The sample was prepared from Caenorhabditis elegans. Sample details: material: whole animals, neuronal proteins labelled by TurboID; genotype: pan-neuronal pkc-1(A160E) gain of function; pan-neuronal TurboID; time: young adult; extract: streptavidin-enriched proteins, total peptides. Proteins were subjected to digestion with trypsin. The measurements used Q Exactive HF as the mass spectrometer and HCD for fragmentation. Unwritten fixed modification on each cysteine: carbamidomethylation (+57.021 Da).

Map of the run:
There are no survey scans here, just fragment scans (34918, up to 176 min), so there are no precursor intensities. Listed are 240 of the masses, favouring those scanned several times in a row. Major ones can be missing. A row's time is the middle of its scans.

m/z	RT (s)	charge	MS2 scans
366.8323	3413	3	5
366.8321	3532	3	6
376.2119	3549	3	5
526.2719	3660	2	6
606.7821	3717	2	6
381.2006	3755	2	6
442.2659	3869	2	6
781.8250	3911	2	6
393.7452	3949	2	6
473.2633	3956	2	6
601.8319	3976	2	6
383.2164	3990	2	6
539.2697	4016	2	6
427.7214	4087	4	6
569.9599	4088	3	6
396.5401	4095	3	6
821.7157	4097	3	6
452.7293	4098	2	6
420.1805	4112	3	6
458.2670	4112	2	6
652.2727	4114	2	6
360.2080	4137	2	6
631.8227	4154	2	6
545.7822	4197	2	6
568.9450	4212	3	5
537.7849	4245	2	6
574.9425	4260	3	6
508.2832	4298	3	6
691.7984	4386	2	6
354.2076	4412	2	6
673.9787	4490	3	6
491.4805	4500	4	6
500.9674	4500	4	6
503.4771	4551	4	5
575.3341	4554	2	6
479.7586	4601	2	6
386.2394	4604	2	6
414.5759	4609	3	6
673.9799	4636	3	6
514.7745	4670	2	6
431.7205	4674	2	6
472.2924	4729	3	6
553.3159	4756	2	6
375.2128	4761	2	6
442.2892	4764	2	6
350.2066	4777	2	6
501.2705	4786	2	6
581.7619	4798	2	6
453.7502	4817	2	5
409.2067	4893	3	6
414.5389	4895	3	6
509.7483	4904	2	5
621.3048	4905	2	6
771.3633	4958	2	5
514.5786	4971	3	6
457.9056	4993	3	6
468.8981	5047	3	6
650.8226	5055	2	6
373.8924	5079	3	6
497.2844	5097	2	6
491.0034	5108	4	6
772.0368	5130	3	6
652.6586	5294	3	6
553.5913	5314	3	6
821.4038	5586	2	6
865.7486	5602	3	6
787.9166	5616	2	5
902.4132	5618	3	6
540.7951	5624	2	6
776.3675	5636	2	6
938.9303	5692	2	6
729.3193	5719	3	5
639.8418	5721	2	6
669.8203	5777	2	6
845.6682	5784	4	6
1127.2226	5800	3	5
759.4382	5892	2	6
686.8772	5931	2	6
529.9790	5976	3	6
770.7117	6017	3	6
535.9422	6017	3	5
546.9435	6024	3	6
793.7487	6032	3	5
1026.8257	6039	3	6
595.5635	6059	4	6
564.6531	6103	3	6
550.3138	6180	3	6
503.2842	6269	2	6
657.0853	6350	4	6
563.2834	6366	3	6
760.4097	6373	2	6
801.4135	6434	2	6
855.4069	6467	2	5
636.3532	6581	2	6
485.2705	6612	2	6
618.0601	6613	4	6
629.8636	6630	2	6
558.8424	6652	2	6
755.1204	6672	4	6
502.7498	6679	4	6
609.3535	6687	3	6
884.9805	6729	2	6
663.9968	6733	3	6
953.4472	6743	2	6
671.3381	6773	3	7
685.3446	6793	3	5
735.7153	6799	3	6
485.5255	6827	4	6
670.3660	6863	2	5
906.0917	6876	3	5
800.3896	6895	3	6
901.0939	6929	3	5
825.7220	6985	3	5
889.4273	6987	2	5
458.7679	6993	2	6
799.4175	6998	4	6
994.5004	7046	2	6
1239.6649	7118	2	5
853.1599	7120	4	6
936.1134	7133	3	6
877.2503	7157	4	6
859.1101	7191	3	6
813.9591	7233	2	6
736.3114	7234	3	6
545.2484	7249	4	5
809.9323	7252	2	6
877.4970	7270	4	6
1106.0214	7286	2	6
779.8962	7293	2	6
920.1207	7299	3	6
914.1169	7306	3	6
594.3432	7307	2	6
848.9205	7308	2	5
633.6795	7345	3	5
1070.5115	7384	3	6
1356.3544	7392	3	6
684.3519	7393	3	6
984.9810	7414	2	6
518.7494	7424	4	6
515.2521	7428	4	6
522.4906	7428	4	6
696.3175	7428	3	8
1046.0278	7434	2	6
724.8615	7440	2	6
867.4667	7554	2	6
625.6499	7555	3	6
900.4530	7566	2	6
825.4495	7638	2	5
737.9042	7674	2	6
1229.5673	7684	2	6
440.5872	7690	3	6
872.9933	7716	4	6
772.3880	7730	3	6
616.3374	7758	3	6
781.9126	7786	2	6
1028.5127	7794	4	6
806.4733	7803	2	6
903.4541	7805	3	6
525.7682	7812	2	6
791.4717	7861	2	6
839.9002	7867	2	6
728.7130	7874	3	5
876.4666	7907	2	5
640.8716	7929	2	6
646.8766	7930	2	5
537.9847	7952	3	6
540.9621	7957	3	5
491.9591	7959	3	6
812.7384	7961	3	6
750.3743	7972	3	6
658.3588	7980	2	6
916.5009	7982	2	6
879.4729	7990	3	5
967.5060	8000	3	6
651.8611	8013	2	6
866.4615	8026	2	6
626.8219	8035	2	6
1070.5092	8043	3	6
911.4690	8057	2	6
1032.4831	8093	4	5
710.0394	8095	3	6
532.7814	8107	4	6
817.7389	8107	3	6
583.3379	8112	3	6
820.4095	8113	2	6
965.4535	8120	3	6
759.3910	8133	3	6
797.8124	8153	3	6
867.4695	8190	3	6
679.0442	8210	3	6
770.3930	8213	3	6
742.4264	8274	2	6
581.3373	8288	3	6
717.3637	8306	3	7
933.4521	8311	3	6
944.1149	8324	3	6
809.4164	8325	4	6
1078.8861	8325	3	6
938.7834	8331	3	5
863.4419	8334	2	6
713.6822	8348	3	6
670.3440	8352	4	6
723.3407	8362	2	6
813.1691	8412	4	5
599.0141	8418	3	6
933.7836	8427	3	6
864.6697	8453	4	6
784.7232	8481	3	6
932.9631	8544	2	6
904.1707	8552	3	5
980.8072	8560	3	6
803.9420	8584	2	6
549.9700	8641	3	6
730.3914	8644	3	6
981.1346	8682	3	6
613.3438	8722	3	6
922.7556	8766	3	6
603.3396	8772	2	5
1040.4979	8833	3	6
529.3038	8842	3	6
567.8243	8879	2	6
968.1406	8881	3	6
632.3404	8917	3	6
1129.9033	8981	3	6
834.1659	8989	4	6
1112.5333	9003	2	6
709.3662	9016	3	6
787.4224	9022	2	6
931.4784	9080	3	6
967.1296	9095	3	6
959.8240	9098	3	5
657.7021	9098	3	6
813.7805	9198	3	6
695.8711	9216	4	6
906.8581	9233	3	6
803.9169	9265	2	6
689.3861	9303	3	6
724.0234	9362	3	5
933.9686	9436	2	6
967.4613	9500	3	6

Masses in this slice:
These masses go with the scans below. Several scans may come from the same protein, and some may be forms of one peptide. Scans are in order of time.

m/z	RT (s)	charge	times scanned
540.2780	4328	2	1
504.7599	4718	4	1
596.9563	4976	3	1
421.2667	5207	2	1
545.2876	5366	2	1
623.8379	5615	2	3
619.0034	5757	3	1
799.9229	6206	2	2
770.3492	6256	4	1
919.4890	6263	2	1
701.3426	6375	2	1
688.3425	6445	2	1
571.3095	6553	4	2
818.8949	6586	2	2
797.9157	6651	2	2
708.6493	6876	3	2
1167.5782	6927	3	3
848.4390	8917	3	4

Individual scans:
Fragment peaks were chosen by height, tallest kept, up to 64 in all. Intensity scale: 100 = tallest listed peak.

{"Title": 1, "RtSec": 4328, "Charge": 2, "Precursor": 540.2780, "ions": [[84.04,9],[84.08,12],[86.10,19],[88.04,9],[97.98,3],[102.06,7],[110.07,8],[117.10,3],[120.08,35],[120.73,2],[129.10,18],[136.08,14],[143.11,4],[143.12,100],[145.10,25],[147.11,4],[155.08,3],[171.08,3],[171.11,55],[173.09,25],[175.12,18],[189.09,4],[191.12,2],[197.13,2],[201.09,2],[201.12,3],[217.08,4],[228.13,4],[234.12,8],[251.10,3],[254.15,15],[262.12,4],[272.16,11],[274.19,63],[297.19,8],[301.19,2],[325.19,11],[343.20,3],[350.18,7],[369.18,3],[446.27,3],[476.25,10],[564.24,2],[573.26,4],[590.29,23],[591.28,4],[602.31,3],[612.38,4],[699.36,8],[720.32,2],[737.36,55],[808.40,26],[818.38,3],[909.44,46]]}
Explained peaks: y1 +R = 175.12, y2 +V = 274.19, y4 +SD = 476.25, y5 +N = 590.29, y6 +F = 737.36, y6++ = 369.18, y7 +A = 808.40, y8 +T = 909.44, b2 +AV = 171.11, b3 +T = 272.16, b4 +A = 343.20, y5-NH3 = 573.26, y6-NH3 = 720.32, b3-H2O = 254.15, b4-H2O = 325.19, a2 = 143.12, internal TA-CO = 145.10, internal TA-H2O = 155.08, internal TA = 173.09, internal VT = 201.12, internal FN-CO = 234.12, internal FN = 262.12, immonium D = 88.04, immonium F = 120.08
Best hit: AVTAFNSDVR
ID confidence: 0.99
Lower-ranked matches: none found
From: E1 ubiquitin-activating enzyme (uba-1, Q27481)

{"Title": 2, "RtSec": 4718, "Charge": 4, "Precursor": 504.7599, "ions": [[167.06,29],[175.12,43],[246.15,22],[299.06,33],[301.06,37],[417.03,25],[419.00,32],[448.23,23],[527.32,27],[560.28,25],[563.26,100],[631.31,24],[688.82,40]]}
Explained peaks: y1 +R = 175.12, y3 +CI = 448.23, y4 +D = 563.26, y11++ = 631.31, y12++ +D = 688.82, b5 = 527.32
Best hit: VKDALIDARPSSAEDCIR
ID confidence: 0.90
Lower-ranked matches: none found
From: E1 ubiquitin-activating enzyme (uba-1, Q27481)

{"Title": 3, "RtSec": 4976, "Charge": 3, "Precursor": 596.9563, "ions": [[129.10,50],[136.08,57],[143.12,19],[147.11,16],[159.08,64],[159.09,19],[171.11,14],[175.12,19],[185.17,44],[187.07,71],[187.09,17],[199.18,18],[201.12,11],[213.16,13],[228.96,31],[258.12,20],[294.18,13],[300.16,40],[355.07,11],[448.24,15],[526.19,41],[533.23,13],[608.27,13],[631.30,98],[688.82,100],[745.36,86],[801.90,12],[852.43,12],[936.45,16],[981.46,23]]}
Relative to scan 2, the neutral mass is about 227.16 Da lighter. Recurring here: scan 2's y1, y3, y11++ and y12++. Moved by the same mass: scan 2's b5 to 300.16 (b3 here).
Explained peaks: y1 +R = 175.12, y3 +CI = 448.24, y11++ = 631.30, y12++ +D = 688.82, y13++ +I = 745.36, y14++ +L = 801.90, b2 +DA = 187.07, b3 +L = 300.16, a2 = 159.08
Best hit: DALIDARPSSAEDCIR
ID confidence: 0.90
Lower-ranked matches: none found
From: E1 ubiquitin-activating enzyme (uba-1, Q27481)

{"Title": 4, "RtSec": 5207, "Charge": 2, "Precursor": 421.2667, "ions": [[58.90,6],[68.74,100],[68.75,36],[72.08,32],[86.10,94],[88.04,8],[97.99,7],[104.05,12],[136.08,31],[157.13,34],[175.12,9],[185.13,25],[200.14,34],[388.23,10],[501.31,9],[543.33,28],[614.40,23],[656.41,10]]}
Explained peaks: y1 +R = 175.12, y4 +GGV = 388.23, y5 +L = 501.31, y6 +I = 614.40, a2 = 200.14, immonium V = 72.08, immonium L/I = 86.10
Best hit: NLILGGVR
ID confidence: 0.90
Lower-ranked matches: none found
From: E1 ubiquitin-activating enzyme (uba-1, Q27481)

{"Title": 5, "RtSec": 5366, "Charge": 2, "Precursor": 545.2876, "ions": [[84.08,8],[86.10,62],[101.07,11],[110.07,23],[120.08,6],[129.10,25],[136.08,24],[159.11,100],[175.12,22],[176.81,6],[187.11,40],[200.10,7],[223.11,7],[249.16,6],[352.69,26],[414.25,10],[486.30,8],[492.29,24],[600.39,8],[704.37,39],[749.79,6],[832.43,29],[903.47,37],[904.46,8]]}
Explained peaks: y1 +R = 175.12, y4 +LGF = 492.29, y6 +PD = 704.37, y6++ = 352.69, y8 +GA = 832.43, y9 +A = 903.47, b2 +SV = 187.11, a2 = 159.11, internal AGA = 200.10, immonium L/I = 86.10, immonium F = 120.08
Best hit: SVAGAPDLGFR
ID confidence: 0.99
Lower-ranked matches: none found
From: Carbonic anhydrase (cah-6, O02637)

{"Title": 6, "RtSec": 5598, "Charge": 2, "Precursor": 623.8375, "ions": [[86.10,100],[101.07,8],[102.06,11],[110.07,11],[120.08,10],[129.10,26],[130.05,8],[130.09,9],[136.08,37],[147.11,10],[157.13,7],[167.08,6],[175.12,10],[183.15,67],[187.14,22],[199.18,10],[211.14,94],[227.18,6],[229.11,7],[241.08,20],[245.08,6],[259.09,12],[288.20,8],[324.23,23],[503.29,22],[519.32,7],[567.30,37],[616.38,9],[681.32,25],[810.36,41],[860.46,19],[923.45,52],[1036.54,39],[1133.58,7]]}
Explained peaks: y1 +K = 147.11, y7 = 681.32, y8 +E = 810.36, y9 +L = 923.45, y10 +L = 1036.54, y11 +P = 1133.58, y11++ = 567.30, b2 +LP = 211.14, b3 +L = 324.23, y1-H2O = 129.10, y1-NH3 = 130.09, a2 = 183.15, internal LL-CO = 199.18, internal LL = 227.18, immonium L/I = 86.10, immonium E = 102.06
Best hit: LPLLESGTMGTK
ID confidence: 0.99
Lower-ranked matches: none found
From: E1 ubiquitin-activating enzyme (uba-1, Q27481)

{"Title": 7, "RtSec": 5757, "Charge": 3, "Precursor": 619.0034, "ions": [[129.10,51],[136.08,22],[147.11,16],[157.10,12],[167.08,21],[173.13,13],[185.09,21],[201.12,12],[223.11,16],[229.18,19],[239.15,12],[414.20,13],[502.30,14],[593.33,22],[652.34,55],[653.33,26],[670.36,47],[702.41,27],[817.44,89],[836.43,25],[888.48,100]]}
Explained peaks: y1 +K = 147.11, y4 +NQL = 502.30, y6 +SL = 702.41, y7 +D = 817.44, y8 +A = 888.48, y11++ +PSI = 593.33, b7 = 670.36, y1-H2O = 129.10, b2-H2O = 239.15, b7-H2O = 652.34, b7-NH3 = 653.33, b9-H2O = 836.43, internal PS-CO = 157.10, internal PS-H2O = 167.08, internal SI-CO = 173.13, internal PS = 185.09, internal SI = 201.12
Best hit: QKAEAAAPSIADSLNQLK
ID confidence: 0.90
Lower-ranked matches: none found
From: Carbonic anhydrase (cah-6, O02637)

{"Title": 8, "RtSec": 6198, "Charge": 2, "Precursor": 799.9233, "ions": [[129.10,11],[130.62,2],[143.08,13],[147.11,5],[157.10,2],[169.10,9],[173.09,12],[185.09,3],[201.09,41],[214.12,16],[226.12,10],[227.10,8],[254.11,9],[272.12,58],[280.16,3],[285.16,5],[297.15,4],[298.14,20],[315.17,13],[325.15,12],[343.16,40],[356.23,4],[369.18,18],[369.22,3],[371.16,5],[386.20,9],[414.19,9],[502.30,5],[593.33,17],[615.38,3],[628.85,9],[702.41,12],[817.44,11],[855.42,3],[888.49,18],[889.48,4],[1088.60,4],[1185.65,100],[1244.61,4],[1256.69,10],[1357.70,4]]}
Relative to scan 7, this peptide measures about 256.16 Da lighter. Shared peaks include that scan's y1, y4, y6, y7, y8 and y11++. Shifted by that mass: that scan's b7 to 414.19 (b5 here).
Explained peaks: y1 +K = 147.11, y4 +NQL = 502.30, y5 +L = 615.38, y6 +S = 702.41, y7 +D = 817.44, y8 +A = 888.49, y10 +SI = 1088.60, y11 +P = 1185.65, y11++ = 593.33, y12 +A = 1256.69, y12++ = 628.85, b2 +AE = 201.09, b3 +A = 272.12, b4 +A = 343.16, b5 +A = 414.19, y1-H2O = 129.10, b3-H2O = 254.11, b4-H2O = 325.15, a2 = 173.09, a4 = 315.17, a5 = 386.20, internal AA = 143.08, internal PS-CO = 157.10, internal AP = 169.10, internal PS = 185.09, internal AAA = 214.12, internal APSI = 369.22
Best hit: AEAAAPSIADSLNQLK
ID confidence: 0.99
Lower-ranked matches: none found
From: Carbonic anhydrase (cah-6, O02637)

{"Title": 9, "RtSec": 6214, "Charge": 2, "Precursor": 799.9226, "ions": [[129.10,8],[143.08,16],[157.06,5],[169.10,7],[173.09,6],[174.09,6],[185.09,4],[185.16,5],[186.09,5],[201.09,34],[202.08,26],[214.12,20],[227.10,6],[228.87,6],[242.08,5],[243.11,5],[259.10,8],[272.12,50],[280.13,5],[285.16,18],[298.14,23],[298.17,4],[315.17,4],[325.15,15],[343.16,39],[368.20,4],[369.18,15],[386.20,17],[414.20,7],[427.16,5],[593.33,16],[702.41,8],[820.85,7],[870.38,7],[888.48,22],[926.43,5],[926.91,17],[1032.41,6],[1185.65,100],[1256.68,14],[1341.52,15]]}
The same precursor as scan 8 and at about the same time. Shared peaks include that scan's b3, b4, b5, y6, y8, y11, y11++ and y12.
Explained peaks: y6 = 702.41, y8 +AD = 888.48, y11 +PSI = 1185.65, y11++ = 593.33, y12 +A = 1256.68, b2 +AE = 201.09, b3 +A = 272.12, b4 +A = 343.16, b5 +A = 414.20, y1-H2O = 129.10, b4-H2O = 325.15, a2 = 173.09, a4 = 315.17, a5 = 386.20, internal AA = 143.08, internal AP = 169.10, internal PS = 185.09, internal AAA = 214.12, internal NQ = 243.11, internal PSI = 298.17
Best hit: AEAAAPSIADSLNQLK
ID confidence: 0.90
Lower-ranked matches: none found
From: Carbonic anhydrase (cah-6, O02637)

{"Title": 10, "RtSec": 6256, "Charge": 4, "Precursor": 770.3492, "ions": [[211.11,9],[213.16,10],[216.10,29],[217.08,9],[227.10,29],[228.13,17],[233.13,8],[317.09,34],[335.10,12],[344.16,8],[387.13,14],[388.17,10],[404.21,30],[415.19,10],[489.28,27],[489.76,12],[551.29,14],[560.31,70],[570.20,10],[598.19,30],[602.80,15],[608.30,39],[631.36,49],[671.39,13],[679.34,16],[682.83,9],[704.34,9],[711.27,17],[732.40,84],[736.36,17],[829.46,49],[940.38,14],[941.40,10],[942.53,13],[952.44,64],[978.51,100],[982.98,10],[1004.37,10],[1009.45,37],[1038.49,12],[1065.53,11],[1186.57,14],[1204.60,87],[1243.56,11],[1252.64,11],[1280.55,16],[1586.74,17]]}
Explained peaks: y4 = 489.28, y5 +A = 560.31, y6 +A = 631.36, y7 +T = 732.40, y11 = 1252.64, b2 +LN = 228.13, b3 +C = 388.17, b2-NH3 = 211.11, internal AASN = 344.16
Best hit: LNCVDFEKDDDSNHHMEFITAASNLR
ID confidence: 0.90
Lower-ranked matches: none found
From: E1 ubiquitin-activating enzyme (uba-1, Q27481)

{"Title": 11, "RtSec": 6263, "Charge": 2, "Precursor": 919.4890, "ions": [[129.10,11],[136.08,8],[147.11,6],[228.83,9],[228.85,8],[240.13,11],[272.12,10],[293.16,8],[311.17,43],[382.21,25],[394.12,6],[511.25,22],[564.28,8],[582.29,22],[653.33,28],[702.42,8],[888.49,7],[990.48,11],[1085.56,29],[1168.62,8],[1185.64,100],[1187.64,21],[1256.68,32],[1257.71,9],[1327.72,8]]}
Against scan 7, this peptide measures about 17.02 Da lighter. The peaks in common include scan 7's y1, y6 and y8. Moved by the same mass: scan 7's b7 to 653.33.
Explained peaks: y1 +K = 147.11, y6 = 702.42, y8 +AD = 888.49, y11 +PSI = 1185.64, y12 +A = 1256.68, y13 +A = 1327.72, b2 +(pyro)-QK = 240.13, b3 +A = 311.17, b5 +EA = 511.25, b6 +A = 582.29, b7 +A = 653.33, y1-H2O = 129.10, y11-NH3 = 1168.62, b3-H2O = 293.16, b6-H2O = 564.28, internal AEA = 272.12
Best hit: (pyro)-QKAEAAAPSIADSLNQLK
ID confidence: 0.90
Lower-ranked matches: none found
From: Carbonic anhydrase (cah-6, O02637)

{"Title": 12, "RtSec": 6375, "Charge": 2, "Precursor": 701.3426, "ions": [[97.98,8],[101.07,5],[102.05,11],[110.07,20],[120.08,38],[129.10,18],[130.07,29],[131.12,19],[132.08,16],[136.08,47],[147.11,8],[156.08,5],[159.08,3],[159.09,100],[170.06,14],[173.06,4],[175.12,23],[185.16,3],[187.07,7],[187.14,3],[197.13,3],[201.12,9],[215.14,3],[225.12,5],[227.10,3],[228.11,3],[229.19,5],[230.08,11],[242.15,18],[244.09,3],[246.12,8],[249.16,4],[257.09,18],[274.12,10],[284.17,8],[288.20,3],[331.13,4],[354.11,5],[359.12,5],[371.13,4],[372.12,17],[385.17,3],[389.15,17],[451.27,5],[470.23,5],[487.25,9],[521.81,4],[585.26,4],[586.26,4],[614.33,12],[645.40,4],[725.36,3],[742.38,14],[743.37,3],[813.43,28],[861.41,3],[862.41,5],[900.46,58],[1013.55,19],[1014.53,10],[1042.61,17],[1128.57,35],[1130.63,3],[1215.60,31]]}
Explained peaks: y1 +R = 175.12, y2 +L = 288.20, y3 +Y = 451.27, y4 +Y = 614.33, y5 +Q = 742.38, y6 +A = 813.43, y7 +S = 900.46, y8 +L = 1013.55, y9 +D = 1128.57, y10 +S = 1215.60, b2 +WS = 274.12, b3 +D = 389.15, y5-NH3 = 725.36, b3-H2O = 371.13, a2 = 246.12, internal LS = 201.12, immonium Q = 101.07, immonium Y = 136.08, immonium W = 159.09
Best hit: WSDLSAQYYLR
ID confidence: 0.99
Lower-ranked matches: none found
From: E1 ubiquitin-activating enzyme (uba-1, Q27481)

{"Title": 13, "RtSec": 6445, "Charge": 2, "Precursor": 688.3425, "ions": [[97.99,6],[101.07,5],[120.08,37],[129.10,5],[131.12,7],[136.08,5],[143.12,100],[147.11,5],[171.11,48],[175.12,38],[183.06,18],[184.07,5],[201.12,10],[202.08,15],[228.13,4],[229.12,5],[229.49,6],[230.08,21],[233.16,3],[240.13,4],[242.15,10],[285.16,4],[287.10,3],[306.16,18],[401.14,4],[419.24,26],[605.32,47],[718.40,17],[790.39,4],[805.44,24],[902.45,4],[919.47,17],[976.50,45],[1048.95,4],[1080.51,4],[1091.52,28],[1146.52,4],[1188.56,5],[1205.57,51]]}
Explained peaks: y1 +R = 175.12, y2 +M = 306.16, y3 +L = 419.24, y4 +W = 605.32, y5 +I = 718.40, y6 +S = 805.44, y7 +N = 919.47, y8 +G = 976.50, y9 +D = 1091.52, y10 +N = 1205.57, b2 +AV = 171.11, b3 +N = 285.16, y7-NH3 = 902.45, a2 = 143.12, internal NS-H2O = 184.07, internal SI = 201.12, internal NS = 202.08, internal ND = 230.08, internal NDG = 287.10, internal NDGN = 401.14
Best hit: AVNDGNSIWLMR
ID confidence: 0.99
Lower-ranked matches: none found
From: Carbonic anhydrase (cah-6, O02637)

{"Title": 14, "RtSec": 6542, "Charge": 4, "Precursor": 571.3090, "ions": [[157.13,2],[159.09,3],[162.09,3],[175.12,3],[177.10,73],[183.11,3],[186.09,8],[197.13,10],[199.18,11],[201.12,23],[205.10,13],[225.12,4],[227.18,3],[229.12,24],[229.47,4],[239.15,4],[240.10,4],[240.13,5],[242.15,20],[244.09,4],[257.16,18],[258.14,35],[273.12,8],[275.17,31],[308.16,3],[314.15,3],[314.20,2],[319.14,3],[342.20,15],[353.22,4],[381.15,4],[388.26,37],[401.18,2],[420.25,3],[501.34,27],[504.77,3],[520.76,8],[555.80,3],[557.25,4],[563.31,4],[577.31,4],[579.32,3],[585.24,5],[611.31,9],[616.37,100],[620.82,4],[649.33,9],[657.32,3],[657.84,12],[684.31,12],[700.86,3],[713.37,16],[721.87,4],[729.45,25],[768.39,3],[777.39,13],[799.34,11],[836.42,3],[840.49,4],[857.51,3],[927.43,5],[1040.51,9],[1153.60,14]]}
Explained peaks: y2 +QK = 275.17, y3 +L = 388.26, y4 +I = 501.34, y5 +D = 616.37, y6 +I = 729.45, y7 +Q = 857.51, b2 +GF = 205.10, b3 +N = 319.14, b5 +EH = 585.24, b6 +V = 684.31, b7 +D = 799.34, b8 +K = 927.43, b9 +L = 1040.51, b9++ = 520.76, b10 +I = 1153.60, b10++ = 577.31, b11++ +S = 620.82, b12++ +G = 649.33, b13++ +Q = 713.37, b14++ +Q = 777.39, y2-H2O = 257.16, y2-NH3 = 258.14, y7-NH3 = 840.49, y7-H2O++ = 420.25, b14-H2O++ = 768.39, a2 = 177.10, a5 = 557.25, internal IS-H2O = 183.11, internal GQ = 186.09, internal LI-CO = 199.18, internal IS = 201.12, internal LI = 227.18, internal ID = 229.12, internal QI = 242.15, internal NE = 244.09, internal SGQ = 273.12, internal GQQ = 314.15, internal IDI = 342.20, internal NEH = 381.15, internal SGQQ = 401.18
Best hit: GFNEHVDKLISGQQIDILQK
ID confidence: 0.99
Lower-ranked matches: none found
From: E1 ubiquitin-activating enzyme (uba-1, Q27481)

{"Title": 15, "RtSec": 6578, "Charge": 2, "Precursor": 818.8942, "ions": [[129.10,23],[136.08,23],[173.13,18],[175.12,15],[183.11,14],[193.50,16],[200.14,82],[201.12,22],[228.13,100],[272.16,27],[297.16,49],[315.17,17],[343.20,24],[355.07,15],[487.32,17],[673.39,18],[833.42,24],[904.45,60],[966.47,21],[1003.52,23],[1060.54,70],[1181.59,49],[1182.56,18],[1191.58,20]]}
Explained peaks: y5 = 487.32, y7 +GE = 673.39, y8 +C = 833.42, y9 +A = 904.45, y10 +V = 1003.52, y11 +G = 1060.54, y12 +M = 1191.58, b2 +NL = 228.13, b3 +S = 315.17, y1-H2O = 129.10, b3-H2O = 297.16, a2 = 200.14, internal LS-CO = 173.13, internal LS-H2O = 183.11, internal LS = 201.12
Best hit: NLSMMGVACGEGGLIK
ID confidence: 0.99
Lower-ranked matches: none found
From: E1 ubiquitin-activating enzyme (uba-1, Q27481)

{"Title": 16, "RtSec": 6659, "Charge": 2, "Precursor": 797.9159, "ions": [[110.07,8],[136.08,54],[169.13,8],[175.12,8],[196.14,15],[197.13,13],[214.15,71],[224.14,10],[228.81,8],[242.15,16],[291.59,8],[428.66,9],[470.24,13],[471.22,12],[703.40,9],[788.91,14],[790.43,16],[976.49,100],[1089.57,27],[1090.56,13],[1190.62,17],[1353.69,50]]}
Explained peaks: y1 +R = 175.12, y6 = 703.40, y7 +S = 790.43, y9 +GE = 976.49, y10 +L = 1089.57, y11 +T = 1190.62, y12 +Y = 1353.69, b2 +QI = 242.15, b2-H2O = 224.14, a2 = 214.15, p-H2O++ = 788.91, immonium Y = 136.08
Best hit: QIYTLGESAMVNLR
ID confidence: 0.99
Lower-ranked matches: none found
From: E1 ubiquitin-activating enzyme (uba-1, Q27481)

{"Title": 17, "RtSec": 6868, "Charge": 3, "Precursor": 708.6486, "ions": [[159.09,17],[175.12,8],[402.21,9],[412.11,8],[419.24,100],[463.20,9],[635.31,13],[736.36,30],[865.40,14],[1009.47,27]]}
Explained peaks: y1 +R = 175.12, y3 +PF = 419.24, y5 +TD = 635.31, y6 +T = 736.36, y7 +E = 865.40, y3-NH3 = 402.21, immonium W = 159.09
Best hit: TKEFWMYEGSETTDPFR
ID confidence: 0.90
Lower-ranked matches: none found
From: Carbonic anhydrase (cah-6, O02637)

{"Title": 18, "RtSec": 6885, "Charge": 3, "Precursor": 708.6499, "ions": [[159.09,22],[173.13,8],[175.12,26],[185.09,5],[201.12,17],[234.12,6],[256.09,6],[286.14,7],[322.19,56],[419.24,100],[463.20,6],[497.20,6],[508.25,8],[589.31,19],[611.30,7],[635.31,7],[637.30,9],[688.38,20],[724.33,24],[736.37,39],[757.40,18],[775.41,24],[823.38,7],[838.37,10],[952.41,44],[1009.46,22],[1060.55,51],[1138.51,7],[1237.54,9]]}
The same precursor as scan 17 and at about the same time. The peaks in common include that scan's y1, y3, y5 and y6.
Explained peaks: y1 +R = 175.12, y2 +F = 322.19, y3 +P = 419.24, y5 +TD = 635.31, y6 +T = 736.37, y9 +GSE = 1009.46, y10 +E = 1138.51, b6 = 823.38, internal EFW = 463.20, immonium W = 159.09
Best hit: TKEFWMYEGSETTDPFR
ID confidence: 0.99
Lower-ranked matches: none found
From: Carbonic anhydrase (cah-6, O02637)

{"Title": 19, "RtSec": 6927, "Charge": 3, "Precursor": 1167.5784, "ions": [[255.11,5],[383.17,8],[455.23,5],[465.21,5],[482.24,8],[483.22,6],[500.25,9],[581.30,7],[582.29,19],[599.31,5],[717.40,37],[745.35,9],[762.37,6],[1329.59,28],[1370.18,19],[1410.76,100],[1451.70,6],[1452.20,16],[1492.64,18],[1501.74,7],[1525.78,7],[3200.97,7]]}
Explained peaks: y6 = 717.40, y12 = 1410.76, y13 +D = 1525.78, y24++ = 1370.18, y25++ +Y = 1451.70, b5 = 500.25, b6 +V = 599.31, b7 +Y = 762.37, b3-H2O = 255.11, b4-H2O = 383.17, b5-H2O = 482.24, b5-NH3 = 483.22, b6-H2O = 581.30, b6-NH3 = 582.29, b7-NH3 = 745.35, y25++ iso1 = 1452.20
Best hit: GNTQVVYPYLTESYSSSVDPPEKEIPVCTLK
ID confidence: 0.60
Lower-ranked matches: none found
From: E1 ubiquitin-activating enzyme (uba-1, Q27481), if the peptide is right

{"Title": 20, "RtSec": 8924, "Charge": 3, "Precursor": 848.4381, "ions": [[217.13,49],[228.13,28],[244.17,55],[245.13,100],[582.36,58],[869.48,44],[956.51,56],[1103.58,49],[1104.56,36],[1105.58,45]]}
Explained peaks: y2 +PK = 244.17, y6 = 582.36, y9 +SAE = 869.48, y10 +S = 956.51, y11 +F = 1103.58, internal PF-CO = 217.13, internal LN = 228.13, internal PF = 245.13
Best hit: FKNTFLNLSMPFFSSAEPIGAPK
ID confidence: 0.60
Lower-ranked matches: none found
From: E1 ubiquitin-activating enzyme (uba-1, Q27481), if the peptide is right

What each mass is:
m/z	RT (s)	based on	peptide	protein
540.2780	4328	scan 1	AVTAFNSDVR	uba-1
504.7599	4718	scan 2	VKDALIDARPSSAEDCIR	uba-1
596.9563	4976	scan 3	DALIDARPSSAEDCIR	uba-1
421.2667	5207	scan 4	NLILGGVR	uba-1
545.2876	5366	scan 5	SVAGAPDLGFR	cah-6
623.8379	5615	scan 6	LPLLESGTMGTK	uba-1
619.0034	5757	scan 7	QKAEAAAPSIADSLNQLK	cah-6
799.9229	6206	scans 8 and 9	AEAAAPSIADSLNQLK	cah-6
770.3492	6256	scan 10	LNCVDFEKDDDSNHHMEFITAASNLR	uba-1
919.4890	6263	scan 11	(pyro)-QKAEAAAPSIADSLNQLK	cah-6
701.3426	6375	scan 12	WSDLSAQYYLR	uba-1
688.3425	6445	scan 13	AVNDGNSIWLMR	cah-6
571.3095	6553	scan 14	GFNEHVDKLISGQQIDILQK	uba-1
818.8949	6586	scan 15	NLSMMGVACGEGGLIK	uba-1
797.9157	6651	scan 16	QIYTLGESAMVNLR	uba-1
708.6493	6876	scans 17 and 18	TKEFWMYEGSETTDPFR	cah-6
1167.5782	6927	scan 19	GNTQVVYPYLTESYSSSVDPPEKEIPVCTLK (uncertain)	uba-1, if the peptide is right
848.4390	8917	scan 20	FKNTFLNLSMPFFSSAEPIGAPK (uncertain)	uba-1, if the peptide is right

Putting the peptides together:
- Scans 1, 2, 3, 4, 6, 10, 12, 14, 15 and 16: 10 peptides of E1 ubiquitin-activating enzyme (uba-1, Q27481). These scans cover residues 111-124, 143-150, 162-172, 535-550, 584-593, 642-653, 721-758 and 901-926 of its 1113 residues. Scans 19 and 20 may belong here too.
- Scans 5, 7, 8, 9, 11, 13, 17 and 18: 5 peptides of Carbonic anhydrase (cah-6, O02637). These scans cover residues 16-33, 101-112, 232-248 and 308-318 of its 319 residues.